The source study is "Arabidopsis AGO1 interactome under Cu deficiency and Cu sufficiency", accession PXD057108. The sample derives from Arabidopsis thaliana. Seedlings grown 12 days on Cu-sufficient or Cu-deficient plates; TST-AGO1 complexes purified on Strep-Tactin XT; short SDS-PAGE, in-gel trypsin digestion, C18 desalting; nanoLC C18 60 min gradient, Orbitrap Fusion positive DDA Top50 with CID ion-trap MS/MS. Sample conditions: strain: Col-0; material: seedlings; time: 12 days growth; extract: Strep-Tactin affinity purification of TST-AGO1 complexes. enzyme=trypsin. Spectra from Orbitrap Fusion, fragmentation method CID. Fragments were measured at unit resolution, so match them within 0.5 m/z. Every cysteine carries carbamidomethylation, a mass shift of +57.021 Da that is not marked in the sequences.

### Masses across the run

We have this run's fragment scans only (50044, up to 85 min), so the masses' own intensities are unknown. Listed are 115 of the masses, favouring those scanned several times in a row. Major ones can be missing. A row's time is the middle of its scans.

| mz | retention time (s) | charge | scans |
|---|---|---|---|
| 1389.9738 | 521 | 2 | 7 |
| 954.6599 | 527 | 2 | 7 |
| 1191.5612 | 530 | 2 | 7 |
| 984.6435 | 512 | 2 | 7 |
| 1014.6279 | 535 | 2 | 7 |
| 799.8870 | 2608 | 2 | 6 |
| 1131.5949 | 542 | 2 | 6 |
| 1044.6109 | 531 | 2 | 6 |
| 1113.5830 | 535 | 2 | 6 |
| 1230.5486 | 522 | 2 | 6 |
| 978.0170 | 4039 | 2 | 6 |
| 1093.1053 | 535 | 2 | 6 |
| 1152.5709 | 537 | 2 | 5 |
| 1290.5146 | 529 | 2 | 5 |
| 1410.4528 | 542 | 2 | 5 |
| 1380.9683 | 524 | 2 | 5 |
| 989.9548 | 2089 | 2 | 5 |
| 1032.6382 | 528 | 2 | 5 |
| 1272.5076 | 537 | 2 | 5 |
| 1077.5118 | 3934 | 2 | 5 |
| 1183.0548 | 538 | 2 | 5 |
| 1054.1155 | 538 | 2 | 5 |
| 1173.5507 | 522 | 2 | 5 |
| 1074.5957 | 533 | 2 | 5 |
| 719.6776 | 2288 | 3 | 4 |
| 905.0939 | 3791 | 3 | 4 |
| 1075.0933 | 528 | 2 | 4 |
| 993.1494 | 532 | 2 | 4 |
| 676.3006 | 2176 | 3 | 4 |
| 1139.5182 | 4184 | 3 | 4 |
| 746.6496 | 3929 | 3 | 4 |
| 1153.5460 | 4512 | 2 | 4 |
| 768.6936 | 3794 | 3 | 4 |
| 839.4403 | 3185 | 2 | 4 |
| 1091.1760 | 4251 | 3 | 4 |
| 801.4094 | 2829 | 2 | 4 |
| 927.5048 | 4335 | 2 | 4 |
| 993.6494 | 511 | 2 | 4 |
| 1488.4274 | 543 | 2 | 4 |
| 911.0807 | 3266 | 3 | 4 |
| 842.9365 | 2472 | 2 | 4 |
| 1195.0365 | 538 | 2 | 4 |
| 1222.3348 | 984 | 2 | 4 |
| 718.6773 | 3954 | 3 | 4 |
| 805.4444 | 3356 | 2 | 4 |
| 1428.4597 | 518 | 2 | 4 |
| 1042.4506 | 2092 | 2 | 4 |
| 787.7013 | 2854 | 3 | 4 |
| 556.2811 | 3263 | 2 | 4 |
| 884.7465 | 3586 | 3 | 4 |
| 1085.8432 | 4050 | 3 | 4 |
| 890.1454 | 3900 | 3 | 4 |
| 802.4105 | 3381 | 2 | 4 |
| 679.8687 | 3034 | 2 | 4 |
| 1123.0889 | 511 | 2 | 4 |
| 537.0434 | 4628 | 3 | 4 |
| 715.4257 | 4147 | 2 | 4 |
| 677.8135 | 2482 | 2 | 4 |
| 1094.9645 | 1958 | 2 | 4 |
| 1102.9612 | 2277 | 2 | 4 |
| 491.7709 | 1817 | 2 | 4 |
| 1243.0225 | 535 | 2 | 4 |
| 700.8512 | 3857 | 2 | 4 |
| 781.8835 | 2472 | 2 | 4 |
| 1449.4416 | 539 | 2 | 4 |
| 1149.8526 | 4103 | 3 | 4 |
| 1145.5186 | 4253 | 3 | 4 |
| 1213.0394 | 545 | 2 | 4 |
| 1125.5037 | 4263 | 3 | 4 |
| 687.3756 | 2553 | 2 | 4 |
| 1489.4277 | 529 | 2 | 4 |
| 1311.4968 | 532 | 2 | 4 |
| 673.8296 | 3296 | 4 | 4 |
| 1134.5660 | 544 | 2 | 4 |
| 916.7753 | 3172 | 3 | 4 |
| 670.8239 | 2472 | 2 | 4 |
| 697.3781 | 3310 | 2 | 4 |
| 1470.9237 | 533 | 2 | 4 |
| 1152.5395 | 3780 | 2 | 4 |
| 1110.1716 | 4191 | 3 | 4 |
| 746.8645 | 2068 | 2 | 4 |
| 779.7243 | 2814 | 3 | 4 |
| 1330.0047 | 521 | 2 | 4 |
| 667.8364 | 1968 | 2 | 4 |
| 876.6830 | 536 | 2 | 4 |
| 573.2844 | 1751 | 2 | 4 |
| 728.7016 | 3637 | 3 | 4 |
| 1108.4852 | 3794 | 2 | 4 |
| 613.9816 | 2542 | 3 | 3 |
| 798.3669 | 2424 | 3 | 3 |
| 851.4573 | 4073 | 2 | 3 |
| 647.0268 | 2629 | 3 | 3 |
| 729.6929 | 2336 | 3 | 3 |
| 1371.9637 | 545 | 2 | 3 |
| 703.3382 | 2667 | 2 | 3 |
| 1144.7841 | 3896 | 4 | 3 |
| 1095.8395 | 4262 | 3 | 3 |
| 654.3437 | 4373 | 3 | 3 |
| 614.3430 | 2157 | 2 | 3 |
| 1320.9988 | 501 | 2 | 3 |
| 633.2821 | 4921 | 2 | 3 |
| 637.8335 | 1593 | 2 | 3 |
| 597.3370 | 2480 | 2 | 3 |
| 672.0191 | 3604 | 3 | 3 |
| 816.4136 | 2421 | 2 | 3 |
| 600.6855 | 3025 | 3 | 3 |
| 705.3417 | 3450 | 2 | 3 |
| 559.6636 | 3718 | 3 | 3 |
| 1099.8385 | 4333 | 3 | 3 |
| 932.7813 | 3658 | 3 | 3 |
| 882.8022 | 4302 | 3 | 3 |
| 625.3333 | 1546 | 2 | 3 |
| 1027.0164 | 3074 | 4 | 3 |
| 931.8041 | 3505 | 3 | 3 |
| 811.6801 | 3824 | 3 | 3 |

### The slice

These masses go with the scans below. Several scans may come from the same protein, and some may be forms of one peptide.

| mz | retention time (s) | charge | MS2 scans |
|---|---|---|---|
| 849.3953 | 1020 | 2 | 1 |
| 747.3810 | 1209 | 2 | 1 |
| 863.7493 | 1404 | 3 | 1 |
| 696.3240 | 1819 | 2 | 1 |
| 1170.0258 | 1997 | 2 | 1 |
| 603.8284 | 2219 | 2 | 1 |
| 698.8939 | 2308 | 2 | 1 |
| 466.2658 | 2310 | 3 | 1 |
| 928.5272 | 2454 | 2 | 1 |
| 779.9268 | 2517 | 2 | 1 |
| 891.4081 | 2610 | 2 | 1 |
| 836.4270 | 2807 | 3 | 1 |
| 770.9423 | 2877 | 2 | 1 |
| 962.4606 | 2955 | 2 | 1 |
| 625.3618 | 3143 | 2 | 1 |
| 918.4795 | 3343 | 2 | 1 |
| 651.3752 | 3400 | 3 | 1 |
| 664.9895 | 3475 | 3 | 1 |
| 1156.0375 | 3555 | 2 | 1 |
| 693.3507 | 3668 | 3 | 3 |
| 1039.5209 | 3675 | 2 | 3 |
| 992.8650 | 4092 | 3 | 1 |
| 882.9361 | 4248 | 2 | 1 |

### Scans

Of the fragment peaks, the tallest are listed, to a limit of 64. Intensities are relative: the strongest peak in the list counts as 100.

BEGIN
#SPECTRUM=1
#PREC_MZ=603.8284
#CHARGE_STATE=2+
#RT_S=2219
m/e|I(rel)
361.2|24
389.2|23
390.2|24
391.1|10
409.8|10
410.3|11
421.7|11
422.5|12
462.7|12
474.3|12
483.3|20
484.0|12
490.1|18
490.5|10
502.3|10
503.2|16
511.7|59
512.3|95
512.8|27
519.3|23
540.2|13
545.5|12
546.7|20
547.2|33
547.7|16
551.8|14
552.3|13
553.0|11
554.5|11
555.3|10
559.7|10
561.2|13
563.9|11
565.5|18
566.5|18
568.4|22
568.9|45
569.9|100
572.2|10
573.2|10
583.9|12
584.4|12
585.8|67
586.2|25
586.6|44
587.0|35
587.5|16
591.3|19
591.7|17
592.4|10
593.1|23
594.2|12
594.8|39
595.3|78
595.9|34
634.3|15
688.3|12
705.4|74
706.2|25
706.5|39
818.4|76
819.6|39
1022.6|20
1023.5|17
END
Likeliest peptide: ALGFIADEKSR - confident, 99%
Protein: Uncharacterized protein T12C14_230 (T12C14_230, Q9LZN7)
Fragment annotation:
390.2,y3
519.3,y4
634.3,y5
705.4,y6
818.4,y7
409.8,y7(2+)
483.3,y8(2+)
1022.6,y9
511.7,y9(2+)
568.4,y10(2+)
389.2,b4
502.3,b5
361.2,a4
594.8,precursor-H2O(2+)
819.6,y7+i

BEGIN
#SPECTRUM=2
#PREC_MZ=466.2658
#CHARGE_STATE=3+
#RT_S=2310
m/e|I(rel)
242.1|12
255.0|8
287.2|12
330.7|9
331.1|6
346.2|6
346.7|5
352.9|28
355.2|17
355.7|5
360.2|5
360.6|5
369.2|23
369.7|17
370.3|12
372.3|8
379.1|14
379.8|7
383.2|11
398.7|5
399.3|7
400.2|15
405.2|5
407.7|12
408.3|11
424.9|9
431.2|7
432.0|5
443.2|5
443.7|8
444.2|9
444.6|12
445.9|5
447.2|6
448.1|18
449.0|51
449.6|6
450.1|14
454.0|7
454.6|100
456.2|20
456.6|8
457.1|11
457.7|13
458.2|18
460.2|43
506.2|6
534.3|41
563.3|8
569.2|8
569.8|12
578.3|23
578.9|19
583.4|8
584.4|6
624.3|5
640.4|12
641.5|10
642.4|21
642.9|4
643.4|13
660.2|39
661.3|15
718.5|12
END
Likeliest peptide: IKILDGPPGTTER - confident, 99%
Protein: Flowering locus K homology domain (FLK, Q9SR13)
Fragment annotation:
405.2,y3
506.2,y4
563.3,y5
660.2,y6
330.7,y6(2+)
379.1,y7(2+)
407.7,y8(2+)
578.3,y11(2+)
642.4,y12(2+)
242.1,b2
355.2,b3
583.4,b5
640.4,b6
369.2,b7(2+)
460.2,precursor-H2O(3+)
661.3,y6+i

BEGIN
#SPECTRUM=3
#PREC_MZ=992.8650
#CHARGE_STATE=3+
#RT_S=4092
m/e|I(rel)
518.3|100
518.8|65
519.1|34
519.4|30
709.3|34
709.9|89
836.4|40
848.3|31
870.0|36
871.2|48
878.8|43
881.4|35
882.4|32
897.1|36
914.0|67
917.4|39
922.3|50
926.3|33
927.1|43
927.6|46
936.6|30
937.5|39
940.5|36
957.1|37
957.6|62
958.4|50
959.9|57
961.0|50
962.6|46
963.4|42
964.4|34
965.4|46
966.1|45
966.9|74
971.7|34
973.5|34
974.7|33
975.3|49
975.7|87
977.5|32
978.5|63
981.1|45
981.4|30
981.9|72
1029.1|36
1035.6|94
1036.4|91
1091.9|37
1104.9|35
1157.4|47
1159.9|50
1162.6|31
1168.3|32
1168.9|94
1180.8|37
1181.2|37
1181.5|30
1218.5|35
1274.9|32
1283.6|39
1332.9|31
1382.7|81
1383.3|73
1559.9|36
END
Likeliest peptide: IVVDDVQSLSQFN[Deamidated]LPVSVPGAPHLAASSK - likely, 65%; or IVVDDVQSLSQ[Deamidated]FNLPVSVPGAPHLAASSK - unlikely, 10%; or something else - unlikely, 25%
Same sequence; the site is what is uncertain.
Protein: Zinc finger CCCH domain-containing protein 41 (At3g27700, Q9LVX1), if the peptide is right
Fragment annotation (top candidate):
881.4,y9
1035.6,y11
709.3,y15(2+)
897.1,y18(2+)
1104.9,y22(2+)
1168.9,y23(2+)
1218.5,y24(2+)
1382.7,y27(2+)
1559.9,b14
878.8,b16(2+)
971.7,b18(2+)
922.3,b17(2+) or y27(3+)

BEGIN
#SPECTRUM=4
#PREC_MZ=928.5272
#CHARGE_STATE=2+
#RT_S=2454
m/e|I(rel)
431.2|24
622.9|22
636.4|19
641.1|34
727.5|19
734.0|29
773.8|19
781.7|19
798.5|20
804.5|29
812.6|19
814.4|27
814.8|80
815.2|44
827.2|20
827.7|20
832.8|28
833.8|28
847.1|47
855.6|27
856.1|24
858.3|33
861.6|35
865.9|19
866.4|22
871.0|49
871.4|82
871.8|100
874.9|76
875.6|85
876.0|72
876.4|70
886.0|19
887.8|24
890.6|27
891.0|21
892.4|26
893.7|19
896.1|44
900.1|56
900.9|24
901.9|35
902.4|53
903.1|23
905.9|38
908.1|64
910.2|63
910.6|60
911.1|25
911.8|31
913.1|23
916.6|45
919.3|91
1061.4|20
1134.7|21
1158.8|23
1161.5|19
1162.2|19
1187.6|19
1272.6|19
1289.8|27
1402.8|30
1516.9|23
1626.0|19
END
Likeliest peptide: VKLLIQNQDEMLKAGR - possible, 50%; or VKLLIQNQDEMIKAGR - possible, 50%
The I/L forms fit the peaks equally well.
Protein: ADP,ATP carrier protein 1, mitochondrial (AAC1, P31167) (or a close relative)
Fragment annotation (top candidate):
431.2,y4
804.5,y7
1161.5,y10
1289.8,y11
1402.8,y12
814.8,y14(2+)
1272.6,y11-NH3
636.4,y11-H2O(2+)

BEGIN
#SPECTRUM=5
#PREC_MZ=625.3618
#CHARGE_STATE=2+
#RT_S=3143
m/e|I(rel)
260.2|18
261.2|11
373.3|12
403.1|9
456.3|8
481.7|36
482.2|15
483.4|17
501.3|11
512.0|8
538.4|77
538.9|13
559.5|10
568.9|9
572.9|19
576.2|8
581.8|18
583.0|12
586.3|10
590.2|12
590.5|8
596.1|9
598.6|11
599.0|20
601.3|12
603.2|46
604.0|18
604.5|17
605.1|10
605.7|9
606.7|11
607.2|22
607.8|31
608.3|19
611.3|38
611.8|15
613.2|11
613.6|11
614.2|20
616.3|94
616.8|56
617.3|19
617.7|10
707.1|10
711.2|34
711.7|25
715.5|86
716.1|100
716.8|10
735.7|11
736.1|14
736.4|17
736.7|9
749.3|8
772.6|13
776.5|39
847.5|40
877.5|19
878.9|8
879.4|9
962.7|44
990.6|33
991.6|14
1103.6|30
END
Likeliest peptide: SSLDAFKQILK - confident, 99%
Protein: ADP,ATP carrier protein 1, mitochondrial (AAC1, P31167)
Fragment annotation:
373.3,y3
501.3,y4
776.5,y6
847.5,y7
962.7,y8
481.7,y8(2+)
538.4,y9(2+)
581.8,y10(2+)
403.1,b4
749.3,b7
877.5,b8
990.6,b9
1103.6,b10
483.4,y4-H2O
456.3,b5-H2O
260.2,y2 or a3
616.3,precursor-H2O(2+)
991.6,b9+i

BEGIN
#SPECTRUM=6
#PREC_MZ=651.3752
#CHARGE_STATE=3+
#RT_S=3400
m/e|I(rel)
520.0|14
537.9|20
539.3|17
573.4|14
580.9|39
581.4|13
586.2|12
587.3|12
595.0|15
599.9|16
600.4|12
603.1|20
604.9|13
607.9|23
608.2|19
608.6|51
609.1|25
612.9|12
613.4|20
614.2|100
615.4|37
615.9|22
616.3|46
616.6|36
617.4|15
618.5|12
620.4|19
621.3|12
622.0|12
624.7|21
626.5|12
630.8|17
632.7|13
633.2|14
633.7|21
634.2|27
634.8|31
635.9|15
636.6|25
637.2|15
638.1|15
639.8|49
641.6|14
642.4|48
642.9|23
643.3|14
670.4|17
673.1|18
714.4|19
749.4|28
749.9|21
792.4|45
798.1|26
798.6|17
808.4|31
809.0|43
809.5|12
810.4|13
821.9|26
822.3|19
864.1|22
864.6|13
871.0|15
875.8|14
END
Likeliest peptide: ILDLAGNKITGEIPAEIGK - possible, 60%; or something else - possible, 40%
Protein: DNA damage-repair/toleration protein DRT100 (DRT100, Q00874), if the peptide is right
Fragment annotation:
614.2,y6
749.4,y15(2+)
613.4,b12(2+)
615.4,y6+i

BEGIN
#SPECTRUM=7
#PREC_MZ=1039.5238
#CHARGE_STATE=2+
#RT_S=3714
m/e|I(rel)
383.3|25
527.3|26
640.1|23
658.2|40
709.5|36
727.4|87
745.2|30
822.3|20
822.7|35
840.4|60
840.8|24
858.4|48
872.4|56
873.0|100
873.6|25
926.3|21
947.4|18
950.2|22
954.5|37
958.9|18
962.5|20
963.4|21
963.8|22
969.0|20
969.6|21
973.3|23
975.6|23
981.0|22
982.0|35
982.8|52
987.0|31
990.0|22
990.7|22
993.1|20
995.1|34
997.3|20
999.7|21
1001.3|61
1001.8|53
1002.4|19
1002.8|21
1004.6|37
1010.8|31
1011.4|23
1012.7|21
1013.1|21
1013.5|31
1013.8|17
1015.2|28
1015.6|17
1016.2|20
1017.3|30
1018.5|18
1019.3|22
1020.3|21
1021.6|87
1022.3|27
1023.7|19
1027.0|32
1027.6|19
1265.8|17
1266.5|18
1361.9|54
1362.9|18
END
Likeliest peptide: AFQNALFYLNSFSDKGGAK - possible, 60%; or something else - possible, 40%
Protein: hypothetical protein (At3g62110, A0A654FJY5), if the peptide is right
Fragment annotation: -

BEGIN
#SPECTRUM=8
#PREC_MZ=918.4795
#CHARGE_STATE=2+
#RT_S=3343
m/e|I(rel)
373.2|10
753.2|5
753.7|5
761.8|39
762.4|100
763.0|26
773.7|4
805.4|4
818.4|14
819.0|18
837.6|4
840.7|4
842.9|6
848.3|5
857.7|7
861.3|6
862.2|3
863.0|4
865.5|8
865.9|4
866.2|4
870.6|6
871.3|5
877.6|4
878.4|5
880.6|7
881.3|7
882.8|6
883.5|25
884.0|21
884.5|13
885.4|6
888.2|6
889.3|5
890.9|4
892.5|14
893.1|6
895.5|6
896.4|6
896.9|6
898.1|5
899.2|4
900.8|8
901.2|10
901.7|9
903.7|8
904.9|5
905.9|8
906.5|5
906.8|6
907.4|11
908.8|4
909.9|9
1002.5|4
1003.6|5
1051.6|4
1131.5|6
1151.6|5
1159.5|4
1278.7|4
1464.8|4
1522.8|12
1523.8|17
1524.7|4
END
Likeliest peptide: SIIPFFENQMQKPTR - confident, 99%
Protein: Flowering locus K homology domain (FLK, Q9SR13)
Fragment annotation:
373.2,y3
1002.5,y8
1131.5,y9
1278.7,y10
1522.8,y12
762.4,y12(2+)
818.4,y13(2+)
871.3,y7-NH3

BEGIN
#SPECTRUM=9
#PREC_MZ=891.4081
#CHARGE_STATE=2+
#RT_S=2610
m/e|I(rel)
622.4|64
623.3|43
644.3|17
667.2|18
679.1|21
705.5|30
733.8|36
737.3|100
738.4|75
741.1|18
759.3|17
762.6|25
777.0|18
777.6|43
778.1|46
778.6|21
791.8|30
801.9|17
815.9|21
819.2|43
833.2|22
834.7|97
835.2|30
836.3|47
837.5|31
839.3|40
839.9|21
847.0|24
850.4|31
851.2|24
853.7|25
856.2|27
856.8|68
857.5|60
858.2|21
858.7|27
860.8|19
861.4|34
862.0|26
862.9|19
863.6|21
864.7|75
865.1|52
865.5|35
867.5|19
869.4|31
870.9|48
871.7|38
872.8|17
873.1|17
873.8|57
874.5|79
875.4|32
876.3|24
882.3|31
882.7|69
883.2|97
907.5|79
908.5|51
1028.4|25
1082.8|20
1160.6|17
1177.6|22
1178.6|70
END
Likeliest peptide: ISDSSDGNVAVDFYHR - confident, 99%
Protein: Beta-glucosidase 26, peroxisomal (BGLU26, O64883)
Fragment annotation:
622.4,y4
737.3,y5
836.3,y6
907.5,y7
1177.6,y10
733.8,y13(2+)
1160.6,b12
644.3,b7-H2O
759.3,b8-NH3
882.7,precursor-H2O(2+)
837.5,y6+i
908.5,y7+i

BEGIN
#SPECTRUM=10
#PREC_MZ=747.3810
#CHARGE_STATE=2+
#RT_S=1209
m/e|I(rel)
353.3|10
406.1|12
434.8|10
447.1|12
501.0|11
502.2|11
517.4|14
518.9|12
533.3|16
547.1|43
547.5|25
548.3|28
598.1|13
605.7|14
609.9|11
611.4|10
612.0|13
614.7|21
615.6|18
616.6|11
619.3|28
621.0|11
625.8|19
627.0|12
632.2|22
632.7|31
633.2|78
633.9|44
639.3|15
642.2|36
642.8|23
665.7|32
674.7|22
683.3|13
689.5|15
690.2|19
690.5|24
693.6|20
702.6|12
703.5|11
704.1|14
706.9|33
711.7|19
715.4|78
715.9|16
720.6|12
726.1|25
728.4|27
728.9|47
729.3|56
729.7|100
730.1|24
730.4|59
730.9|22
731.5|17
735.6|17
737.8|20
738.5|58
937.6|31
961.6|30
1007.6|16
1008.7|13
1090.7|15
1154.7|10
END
Likeliest peptide: M[Oxidation]KKETQVEVEEK - confident, 99%
Protein: AT4g32260/F10M6_100 (PDE334, Q42139)
Fragment annotation:
633.2,y5
961.6,y8
1090.7,y9
533.3,b4
609.9,y10(2+) or b10(2+)
738.5,precursor-H2O(2+)

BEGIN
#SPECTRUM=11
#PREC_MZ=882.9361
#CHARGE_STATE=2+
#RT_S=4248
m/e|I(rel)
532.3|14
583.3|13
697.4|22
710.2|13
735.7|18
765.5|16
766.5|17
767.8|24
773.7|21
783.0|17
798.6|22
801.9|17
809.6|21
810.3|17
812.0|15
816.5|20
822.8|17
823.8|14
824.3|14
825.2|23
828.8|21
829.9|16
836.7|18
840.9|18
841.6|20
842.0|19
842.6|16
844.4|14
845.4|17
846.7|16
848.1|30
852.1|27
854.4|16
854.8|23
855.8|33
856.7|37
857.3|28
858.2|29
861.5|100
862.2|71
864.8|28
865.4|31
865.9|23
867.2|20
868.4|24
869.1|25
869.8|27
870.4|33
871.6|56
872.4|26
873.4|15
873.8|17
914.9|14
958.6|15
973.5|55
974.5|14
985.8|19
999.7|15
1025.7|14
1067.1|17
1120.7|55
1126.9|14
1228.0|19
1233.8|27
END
Likeliest peptide: AFQNALFYLNSFSDK - probable, 90%
Protein: hypothetical protein (At3g62110, A0A654FJY5)
Fragment annotation:
583.3,y5
697.4,y6
973.5,y8
1120.7,y9
1233.8,y10
710.2,y12(2+)
532.3,b5
974.5,y8+i

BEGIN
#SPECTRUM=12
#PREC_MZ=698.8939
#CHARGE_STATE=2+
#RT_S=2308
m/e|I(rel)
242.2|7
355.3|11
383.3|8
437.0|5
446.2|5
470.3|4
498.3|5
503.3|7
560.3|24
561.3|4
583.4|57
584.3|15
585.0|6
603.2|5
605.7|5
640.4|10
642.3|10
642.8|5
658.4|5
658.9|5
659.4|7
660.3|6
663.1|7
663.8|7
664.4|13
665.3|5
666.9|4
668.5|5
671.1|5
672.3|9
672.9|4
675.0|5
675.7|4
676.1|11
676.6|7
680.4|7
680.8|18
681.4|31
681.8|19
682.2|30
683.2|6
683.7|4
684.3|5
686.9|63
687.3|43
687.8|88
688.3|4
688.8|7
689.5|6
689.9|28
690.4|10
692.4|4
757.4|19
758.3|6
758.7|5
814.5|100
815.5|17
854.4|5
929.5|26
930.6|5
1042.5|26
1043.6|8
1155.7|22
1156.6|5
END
Same neutral mass as scan 2, at another charge and at about the same time. Recurring here: that scan's b2, b3, b5 and b6.
Likeliest peptide: IKILDGPPGTTER - confident, 99%
Protein: Flowering locus K homology domain (FLK, Q9SR13)
Fragment annotation:
757.4,y7
814.5,y8
929.5,y9
1042.5,y10
1155.7,y11
242.2,b2
355.3,b3
583.4,b5
640.4,b6
642.3,y12(2+) or y6-H2O
689.9,precursor-H2O(2+)
584.3,b5+i
758.3,y7+i
815.5,y8+i
930.6,y9+i
1043.6,y10+i
1156.6,y11+i

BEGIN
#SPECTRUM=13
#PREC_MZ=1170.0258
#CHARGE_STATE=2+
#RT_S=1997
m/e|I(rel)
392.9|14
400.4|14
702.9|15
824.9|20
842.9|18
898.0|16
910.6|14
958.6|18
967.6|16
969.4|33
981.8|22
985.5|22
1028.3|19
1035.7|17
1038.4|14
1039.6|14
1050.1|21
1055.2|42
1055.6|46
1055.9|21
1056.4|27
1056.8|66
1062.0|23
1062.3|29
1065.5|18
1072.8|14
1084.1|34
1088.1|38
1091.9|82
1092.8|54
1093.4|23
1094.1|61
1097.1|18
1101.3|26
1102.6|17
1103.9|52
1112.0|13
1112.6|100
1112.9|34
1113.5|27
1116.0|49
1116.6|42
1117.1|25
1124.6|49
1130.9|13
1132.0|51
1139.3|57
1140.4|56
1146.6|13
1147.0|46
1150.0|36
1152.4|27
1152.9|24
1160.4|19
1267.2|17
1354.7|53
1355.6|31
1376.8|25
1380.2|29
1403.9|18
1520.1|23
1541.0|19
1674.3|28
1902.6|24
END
Likeliest peptide: no confident match

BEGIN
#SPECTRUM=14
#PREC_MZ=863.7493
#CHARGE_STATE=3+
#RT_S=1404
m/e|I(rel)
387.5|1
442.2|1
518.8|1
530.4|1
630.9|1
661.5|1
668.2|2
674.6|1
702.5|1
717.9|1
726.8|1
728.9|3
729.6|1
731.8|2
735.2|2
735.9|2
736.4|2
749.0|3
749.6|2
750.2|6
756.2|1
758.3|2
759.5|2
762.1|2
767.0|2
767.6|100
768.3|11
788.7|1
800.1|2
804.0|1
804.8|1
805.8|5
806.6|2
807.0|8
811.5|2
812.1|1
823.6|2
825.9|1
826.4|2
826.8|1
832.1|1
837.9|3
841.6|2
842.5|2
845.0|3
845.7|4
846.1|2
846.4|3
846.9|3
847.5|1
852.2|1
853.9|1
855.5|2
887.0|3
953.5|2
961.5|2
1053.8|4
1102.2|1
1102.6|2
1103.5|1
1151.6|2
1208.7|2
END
Likeliest peptide: SSDPPPSSSSSSSGNVVHHVKPAGER - possible, 60%; or something else - possible, 40%
Protein: Calcium-dependent protein kinase 3 (CPK3, Q42479), if the peptide is right
Fragment annotation:
961.5,y19(2+)
1053.8,y21(2+)
767.6,y23(3+)
668.2,b7
842.5,b9

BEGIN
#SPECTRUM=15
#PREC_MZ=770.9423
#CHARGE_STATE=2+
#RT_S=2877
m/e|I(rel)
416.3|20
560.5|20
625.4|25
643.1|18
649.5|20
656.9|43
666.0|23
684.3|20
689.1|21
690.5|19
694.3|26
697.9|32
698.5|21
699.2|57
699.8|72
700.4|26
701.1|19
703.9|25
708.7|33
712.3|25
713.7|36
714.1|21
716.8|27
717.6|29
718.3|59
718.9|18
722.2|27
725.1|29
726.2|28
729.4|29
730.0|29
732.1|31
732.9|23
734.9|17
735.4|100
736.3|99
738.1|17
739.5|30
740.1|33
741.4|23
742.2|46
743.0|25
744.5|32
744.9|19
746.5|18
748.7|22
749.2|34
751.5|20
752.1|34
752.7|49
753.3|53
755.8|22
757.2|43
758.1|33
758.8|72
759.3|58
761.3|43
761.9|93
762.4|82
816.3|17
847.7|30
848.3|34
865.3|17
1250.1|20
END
Likeliest peptide: YKSSLDAFKQILK - probable, 90%
Protein: ADP,ATP carrier protein 1, mitochondrial (AAC1, P31167)
Fragment annotation:
847.7,y7
625.4,y11(2+)
694.3,b6
761.9,precursor-H2O(2+)

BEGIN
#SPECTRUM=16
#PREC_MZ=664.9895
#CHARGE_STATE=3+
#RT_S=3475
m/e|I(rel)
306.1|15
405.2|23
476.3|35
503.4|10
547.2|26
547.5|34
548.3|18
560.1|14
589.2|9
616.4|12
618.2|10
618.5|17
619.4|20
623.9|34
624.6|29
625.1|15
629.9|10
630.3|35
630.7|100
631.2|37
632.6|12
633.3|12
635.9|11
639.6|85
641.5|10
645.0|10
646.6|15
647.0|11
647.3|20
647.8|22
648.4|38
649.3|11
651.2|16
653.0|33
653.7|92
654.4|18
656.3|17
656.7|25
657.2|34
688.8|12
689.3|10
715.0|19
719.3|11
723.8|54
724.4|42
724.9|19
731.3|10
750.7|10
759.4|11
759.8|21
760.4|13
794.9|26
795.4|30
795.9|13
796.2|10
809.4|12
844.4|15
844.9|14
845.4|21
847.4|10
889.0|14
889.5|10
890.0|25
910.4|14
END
Likeliest peptide: DTSTEVKELDEQAAAVMR - confident, 99%
Protein: AT4g32260/F10M6_100 (PDE334, Q42139)
Fragment annotation:
306.1,y2
476.3,y4
547.5,y5
618.5,y6
845.4,y15(2+)
889.0,y16(2+)
633.3,b6
723.8,b13(2+)
759.4,b14(2+)
844.4,b16(2+)
405.2,y3 or b4
794.9,b15(2+) or y14(2+)

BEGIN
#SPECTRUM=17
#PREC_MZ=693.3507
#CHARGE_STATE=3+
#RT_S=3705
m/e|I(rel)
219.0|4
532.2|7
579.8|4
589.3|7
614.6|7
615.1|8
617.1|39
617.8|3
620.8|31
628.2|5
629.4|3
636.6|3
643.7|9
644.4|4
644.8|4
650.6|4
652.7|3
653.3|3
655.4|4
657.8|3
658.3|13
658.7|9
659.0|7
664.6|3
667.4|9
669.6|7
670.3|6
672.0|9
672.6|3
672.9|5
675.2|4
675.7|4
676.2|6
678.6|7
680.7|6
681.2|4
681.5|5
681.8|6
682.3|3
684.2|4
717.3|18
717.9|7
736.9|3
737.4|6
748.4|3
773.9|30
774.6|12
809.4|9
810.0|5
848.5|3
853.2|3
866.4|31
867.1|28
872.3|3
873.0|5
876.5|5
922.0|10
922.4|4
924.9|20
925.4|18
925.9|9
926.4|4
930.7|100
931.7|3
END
Likeliest peptide: AFQNALFYLNSFSDKGGAK - probable, 90%
Protein: hypothetical protein (At3g62110, A0A654FJY5)
Fragment annotation:
643.7,y12(2+)
717.3,y13(2+)
773.9,y14(2+)
866.4,y16(2+)
930.7,y17(2+)
620.8,y17(3+)
219.0,b2
532.2,b5
809.4,y8 or y15(2+)

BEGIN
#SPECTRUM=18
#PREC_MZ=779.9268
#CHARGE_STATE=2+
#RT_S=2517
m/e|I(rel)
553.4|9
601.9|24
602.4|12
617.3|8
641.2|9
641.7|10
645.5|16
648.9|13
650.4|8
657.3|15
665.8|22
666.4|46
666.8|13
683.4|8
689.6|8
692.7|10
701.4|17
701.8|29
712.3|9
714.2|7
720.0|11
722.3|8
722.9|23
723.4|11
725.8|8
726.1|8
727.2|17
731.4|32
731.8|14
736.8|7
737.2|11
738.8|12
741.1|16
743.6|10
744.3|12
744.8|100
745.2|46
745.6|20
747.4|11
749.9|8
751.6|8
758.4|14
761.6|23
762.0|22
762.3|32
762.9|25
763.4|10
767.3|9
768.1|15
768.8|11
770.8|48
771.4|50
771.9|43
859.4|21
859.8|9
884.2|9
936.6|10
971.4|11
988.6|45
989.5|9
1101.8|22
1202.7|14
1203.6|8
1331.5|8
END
Likeliest peptide: NLETLEKNGVNSLK - confident, 99%
Protein: hypothetical protein (AT9943_LOCUS2237, A0A7G2DZJ6)
Fragment annotation:
617.3,y6
731.4,y7
859.4,y8
988.6,y9
1101.8,y10
1202.7,y11
601.9,y11(2+)
1331.5,y12
666.4,y12(2+)
722.9,y13(2+)
650.4,b12(2+)
553.4,b5-H2O
683.4,b6-NH3
770.8,precursor-H2O(2+)
989.5,y9+i
1203.6,y11+i

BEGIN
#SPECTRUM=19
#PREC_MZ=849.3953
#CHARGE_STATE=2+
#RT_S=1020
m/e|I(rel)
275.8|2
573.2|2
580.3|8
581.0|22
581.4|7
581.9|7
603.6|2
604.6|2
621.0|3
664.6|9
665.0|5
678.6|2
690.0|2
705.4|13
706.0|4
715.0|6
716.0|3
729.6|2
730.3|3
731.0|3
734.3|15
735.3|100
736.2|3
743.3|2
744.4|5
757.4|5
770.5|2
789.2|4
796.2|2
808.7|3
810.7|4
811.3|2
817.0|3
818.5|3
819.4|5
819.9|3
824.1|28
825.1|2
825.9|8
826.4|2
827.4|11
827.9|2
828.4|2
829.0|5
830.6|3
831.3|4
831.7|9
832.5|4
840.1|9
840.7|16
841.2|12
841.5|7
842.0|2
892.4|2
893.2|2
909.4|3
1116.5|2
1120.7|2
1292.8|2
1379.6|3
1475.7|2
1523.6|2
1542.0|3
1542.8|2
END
Likeliest peptide: no reliable match

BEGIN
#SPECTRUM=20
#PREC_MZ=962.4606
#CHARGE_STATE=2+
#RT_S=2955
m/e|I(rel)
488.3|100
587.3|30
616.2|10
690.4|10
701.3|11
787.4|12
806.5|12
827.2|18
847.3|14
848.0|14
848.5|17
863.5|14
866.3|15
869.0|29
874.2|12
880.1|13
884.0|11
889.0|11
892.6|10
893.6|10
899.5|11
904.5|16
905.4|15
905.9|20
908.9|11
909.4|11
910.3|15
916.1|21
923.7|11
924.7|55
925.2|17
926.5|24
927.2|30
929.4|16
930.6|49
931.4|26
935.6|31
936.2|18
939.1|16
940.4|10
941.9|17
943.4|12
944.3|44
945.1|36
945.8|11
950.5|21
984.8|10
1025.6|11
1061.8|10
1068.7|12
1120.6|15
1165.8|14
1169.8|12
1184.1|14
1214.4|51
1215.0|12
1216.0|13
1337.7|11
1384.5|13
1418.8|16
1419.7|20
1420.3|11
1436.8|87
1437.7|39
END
Likeliest peptide: VNLGSEVYM[Oxidation]QAEVPDTR - possible, 60%; or something else - possible, 40%
Protein: hypothetical protein (AT9943_LOCUS2237, A0A7G2DZJ6), if the peptide is right
Fragment annotation:
488.3,y4
587.3,y5
787.4,y7
1337.7,b12
1436.8,b13
1120.6,b10-NH3
1419.7,b13-NH3
1437.7,b13+i

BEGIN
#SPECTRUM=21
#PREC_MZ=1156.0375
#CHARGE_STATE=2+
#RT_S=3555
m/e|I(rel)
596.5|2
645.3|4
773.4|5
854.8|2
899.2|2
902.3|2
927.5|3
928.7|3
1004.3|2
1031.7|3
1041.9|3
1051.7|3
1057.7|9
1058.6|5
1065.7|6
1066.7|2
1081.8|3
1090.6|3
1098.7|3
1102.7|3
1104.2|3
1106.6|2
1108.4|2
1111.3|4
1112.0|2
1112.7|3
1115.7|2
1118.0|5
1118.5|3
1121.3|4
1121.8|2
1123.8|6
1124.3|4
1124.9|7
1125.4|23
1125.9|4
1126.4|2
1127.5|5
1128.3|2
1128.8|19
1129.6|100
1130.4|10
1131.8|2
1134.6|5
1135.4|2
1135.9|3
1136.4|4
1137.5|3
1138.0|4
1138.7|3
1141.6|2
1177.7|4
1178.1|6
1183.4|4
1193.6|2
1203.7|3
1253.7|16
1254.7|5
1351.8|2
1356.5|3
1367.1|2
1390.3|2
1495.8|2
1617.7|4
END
Likeliest peptide: GFLFGTASSSYQYEGAVNEGAR - probable, 90%
Protein: Beta-glucosidase 26, peroxisomal (BGLU26, O64883)
Fragment annotation:
645.3,y6
773.4,y8
1193.6,y11
1356.5,y12
1617.7,y15
1118.5,b11
927.5,a10

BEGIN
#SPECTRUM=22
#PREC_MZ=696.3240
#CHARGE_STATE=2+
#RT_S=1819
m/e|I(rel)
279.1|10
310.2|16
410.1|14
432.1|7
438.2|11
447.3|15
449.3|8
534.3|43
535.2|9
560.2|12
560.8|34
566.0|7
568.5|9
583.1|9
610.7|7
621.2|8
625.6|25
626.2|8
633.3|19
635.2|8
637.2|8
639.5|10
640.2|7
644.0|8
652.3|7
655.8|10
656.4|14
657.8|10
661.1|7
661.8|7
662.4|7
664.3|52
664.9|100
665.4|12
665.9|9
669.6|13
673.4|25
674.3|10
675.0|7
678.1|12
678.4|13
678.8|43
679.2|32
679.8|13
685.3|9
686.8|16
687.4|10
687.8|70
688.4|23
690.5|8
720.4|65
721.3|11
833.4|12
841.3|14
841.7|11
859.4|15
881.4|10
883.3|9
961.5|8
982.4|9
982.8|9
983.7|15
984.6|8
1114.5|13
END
Likeliest peptide: M[Oxidation]MMTSGEAVKYK - likely, 65%; or MM[Oxidation]MTSGEAVKYK - unlikely, 10%; or MMM[Oxidation]TSGEAVKYK - unlikely, 10%
Same sequence; the site is what is uncertain.
Protein: ADP,ATP carrier protein 1, mitochondrial (AAC1, P31167) (or a close relative)
Fragment annotation (top candidate):
310.2,y2
438.2,y3
881.4,y8
982.4,y9
279.1,b2
410.1,b3
720.4,y6-NH3
637.2,b6-H2O
687.4,precursor-H2O(2+)
721.3,y6-NH3+i

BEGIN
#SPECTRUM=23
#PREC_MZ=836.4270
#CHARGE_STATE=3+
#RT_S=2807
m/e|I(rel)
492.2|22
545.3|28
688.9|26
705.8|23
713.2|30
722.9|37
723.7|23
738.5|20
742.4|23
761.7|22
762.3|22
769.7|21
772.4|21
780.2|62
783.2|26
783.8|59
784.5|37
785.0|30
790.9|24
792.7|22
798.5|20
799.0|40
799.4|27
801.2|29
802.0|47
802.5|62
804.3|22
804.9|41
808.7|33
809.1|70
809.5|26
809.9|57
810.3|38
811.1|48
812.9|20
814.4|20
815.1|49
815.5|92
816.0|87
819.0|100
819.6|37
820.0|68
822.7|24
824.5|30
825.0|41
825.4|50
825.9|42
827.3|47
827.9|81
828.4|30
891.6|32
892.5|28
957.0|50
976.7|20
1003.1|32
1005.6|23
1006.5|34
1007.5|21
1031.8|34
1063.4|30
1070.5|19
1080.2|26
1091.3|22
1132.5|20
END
Likeliest peptide: LASVKDTSTEVKELDEQAAAVM[Oxidation]R - probable, 90%
Protein: AT4g32260/F10M6_100 (PDE334, Q42139)
Fragment annotation:
492.2,y4
762.3,y7
891.6,y8
1006.5,y9
688.9,y12(2+)
738.5,y13(2+)
713.2,y19(3+)
799.0,y22(3+)
802.5,b8
809.1,b15(2+)
545.3,y5-H2O
742.4,b14-H2O(2+)
1007.5,y9+i

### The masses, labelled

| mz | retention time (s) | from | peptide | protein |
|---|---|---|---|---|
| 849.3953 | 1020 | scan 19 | unassigned | - |
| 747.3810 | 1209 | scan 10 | M[Oxidation]KKETQVEVEEK | PDE334 |
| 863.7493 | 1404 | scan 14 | SSDPPPSSSSSSSGNVVHHVKPAGER (uncertain) | CPK3, if the peptide is right |
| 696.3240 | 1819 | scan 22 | M[Oxidation]MMTSGEAVKYK (site uncertain) | AAC1 (or a close relative) |
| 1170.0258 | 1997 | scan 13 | unassigned | - |
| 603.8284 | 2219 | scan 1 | ALGFIADEKSR | Uncharacterized protein T12C14_230 (Q9LZN7) |
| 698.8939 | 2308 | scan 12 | IKILDGPPGTTER | FLK |
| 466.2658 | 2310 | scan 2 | IKILDGPPGTTER | FLK |
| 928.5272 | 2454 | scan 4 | VKLLIQNQDEMLKAGR (I or L uncertain) | AAC1 (or a close relative) |
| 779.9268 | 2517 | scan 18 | NLETLEKNGVNSLK | hypothetical protein (A0A7G2DZJ6) |
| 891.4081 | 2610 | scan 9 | ISDSSDGNVAVDFYHR | BGLU26 |
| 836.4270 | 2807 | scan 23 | LASVKDTSTEVKELDEQAAAVM[Oxidation]R | PDE334 |
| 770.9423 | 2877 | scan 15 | YKSSLDAFKQILK | AAC1 |
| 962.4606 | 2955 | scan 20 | VNLGSEVYM[Oxidation]QAEVPDTR (uncertain) | hypothetical protein (A0A7G2DZJ6), if the peptide is right |
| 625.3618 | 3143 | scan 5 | SSLDAFKQILK | AAC1 |
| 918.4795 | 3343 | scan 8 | SIIPFFENQMQKPTR | FLK |
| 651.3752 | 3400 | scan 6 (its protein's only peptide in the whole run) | ILDLAGNKITGEIPAEIGK (uncertain) | DRT100, if the peptide is right (rests on one peptide) |
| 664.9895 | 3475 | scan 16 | DTSTEVKELDEQAAAVMR | PDE334 |
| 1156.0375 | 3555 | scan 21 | GFLFGTASSSYQYEGAVNEGAR | BGLU26 |
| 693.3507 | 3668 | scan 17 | AFQNALFYLNSFSDKGGAK | hypothetical protein (A0A654FJY5) |
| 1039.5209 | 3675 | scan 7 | AFQNALFYLNSFSDKGGAK (uncertain) | hypothetical protein (A0A654FJY5), if the peptide is right |
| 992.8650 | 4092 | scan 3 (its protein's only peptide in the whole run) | IVVDDVQSLSQFN[Deamidated]LPVSVPGAPHLAASSK (uncertain) | At3g27700, if the peptide is right (rests on one peptide) |
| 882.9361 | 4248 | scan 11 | AFQNALFYLNSFSDK | hypothetical protein (A0A654FJY5) |

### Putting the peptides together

- Scans 2, 8 and 12: 2 peptides of Flowering locus K homology domain (FLK, Q9SR13). These scans cover residues 220-232 and 357-371 of its 577 residues.
- Scans 4, 5, 15 and 22: 4 peptides of ADP,ATP carrier protein 1, mitochondrial (AAC1, P31167). These scans cover residues 104-119 and 314-336 of its 381 residues. 2 of the peptides could also come from a close relative.
- Scans 9 and 21: 2 peptides of Beta-glucosidase 26, peroxisomal (BGLU26, O64883). These scans cover residues 22-43 and 59-74 of its 560 residues.
- Scans 10, 16 and 23: 3 peptides of AT4g32260/F10M6_100 (PDE334, Q42139). These scans cover residues 125-147 and 160-171 of its 219 residues.
- Scans 11 and 17: 2 peptides of hypothetical protein (At3g62110, A0A654FJY5). These scans cover residues 61-79 of its 471 residues. Scan 7 may belong here too.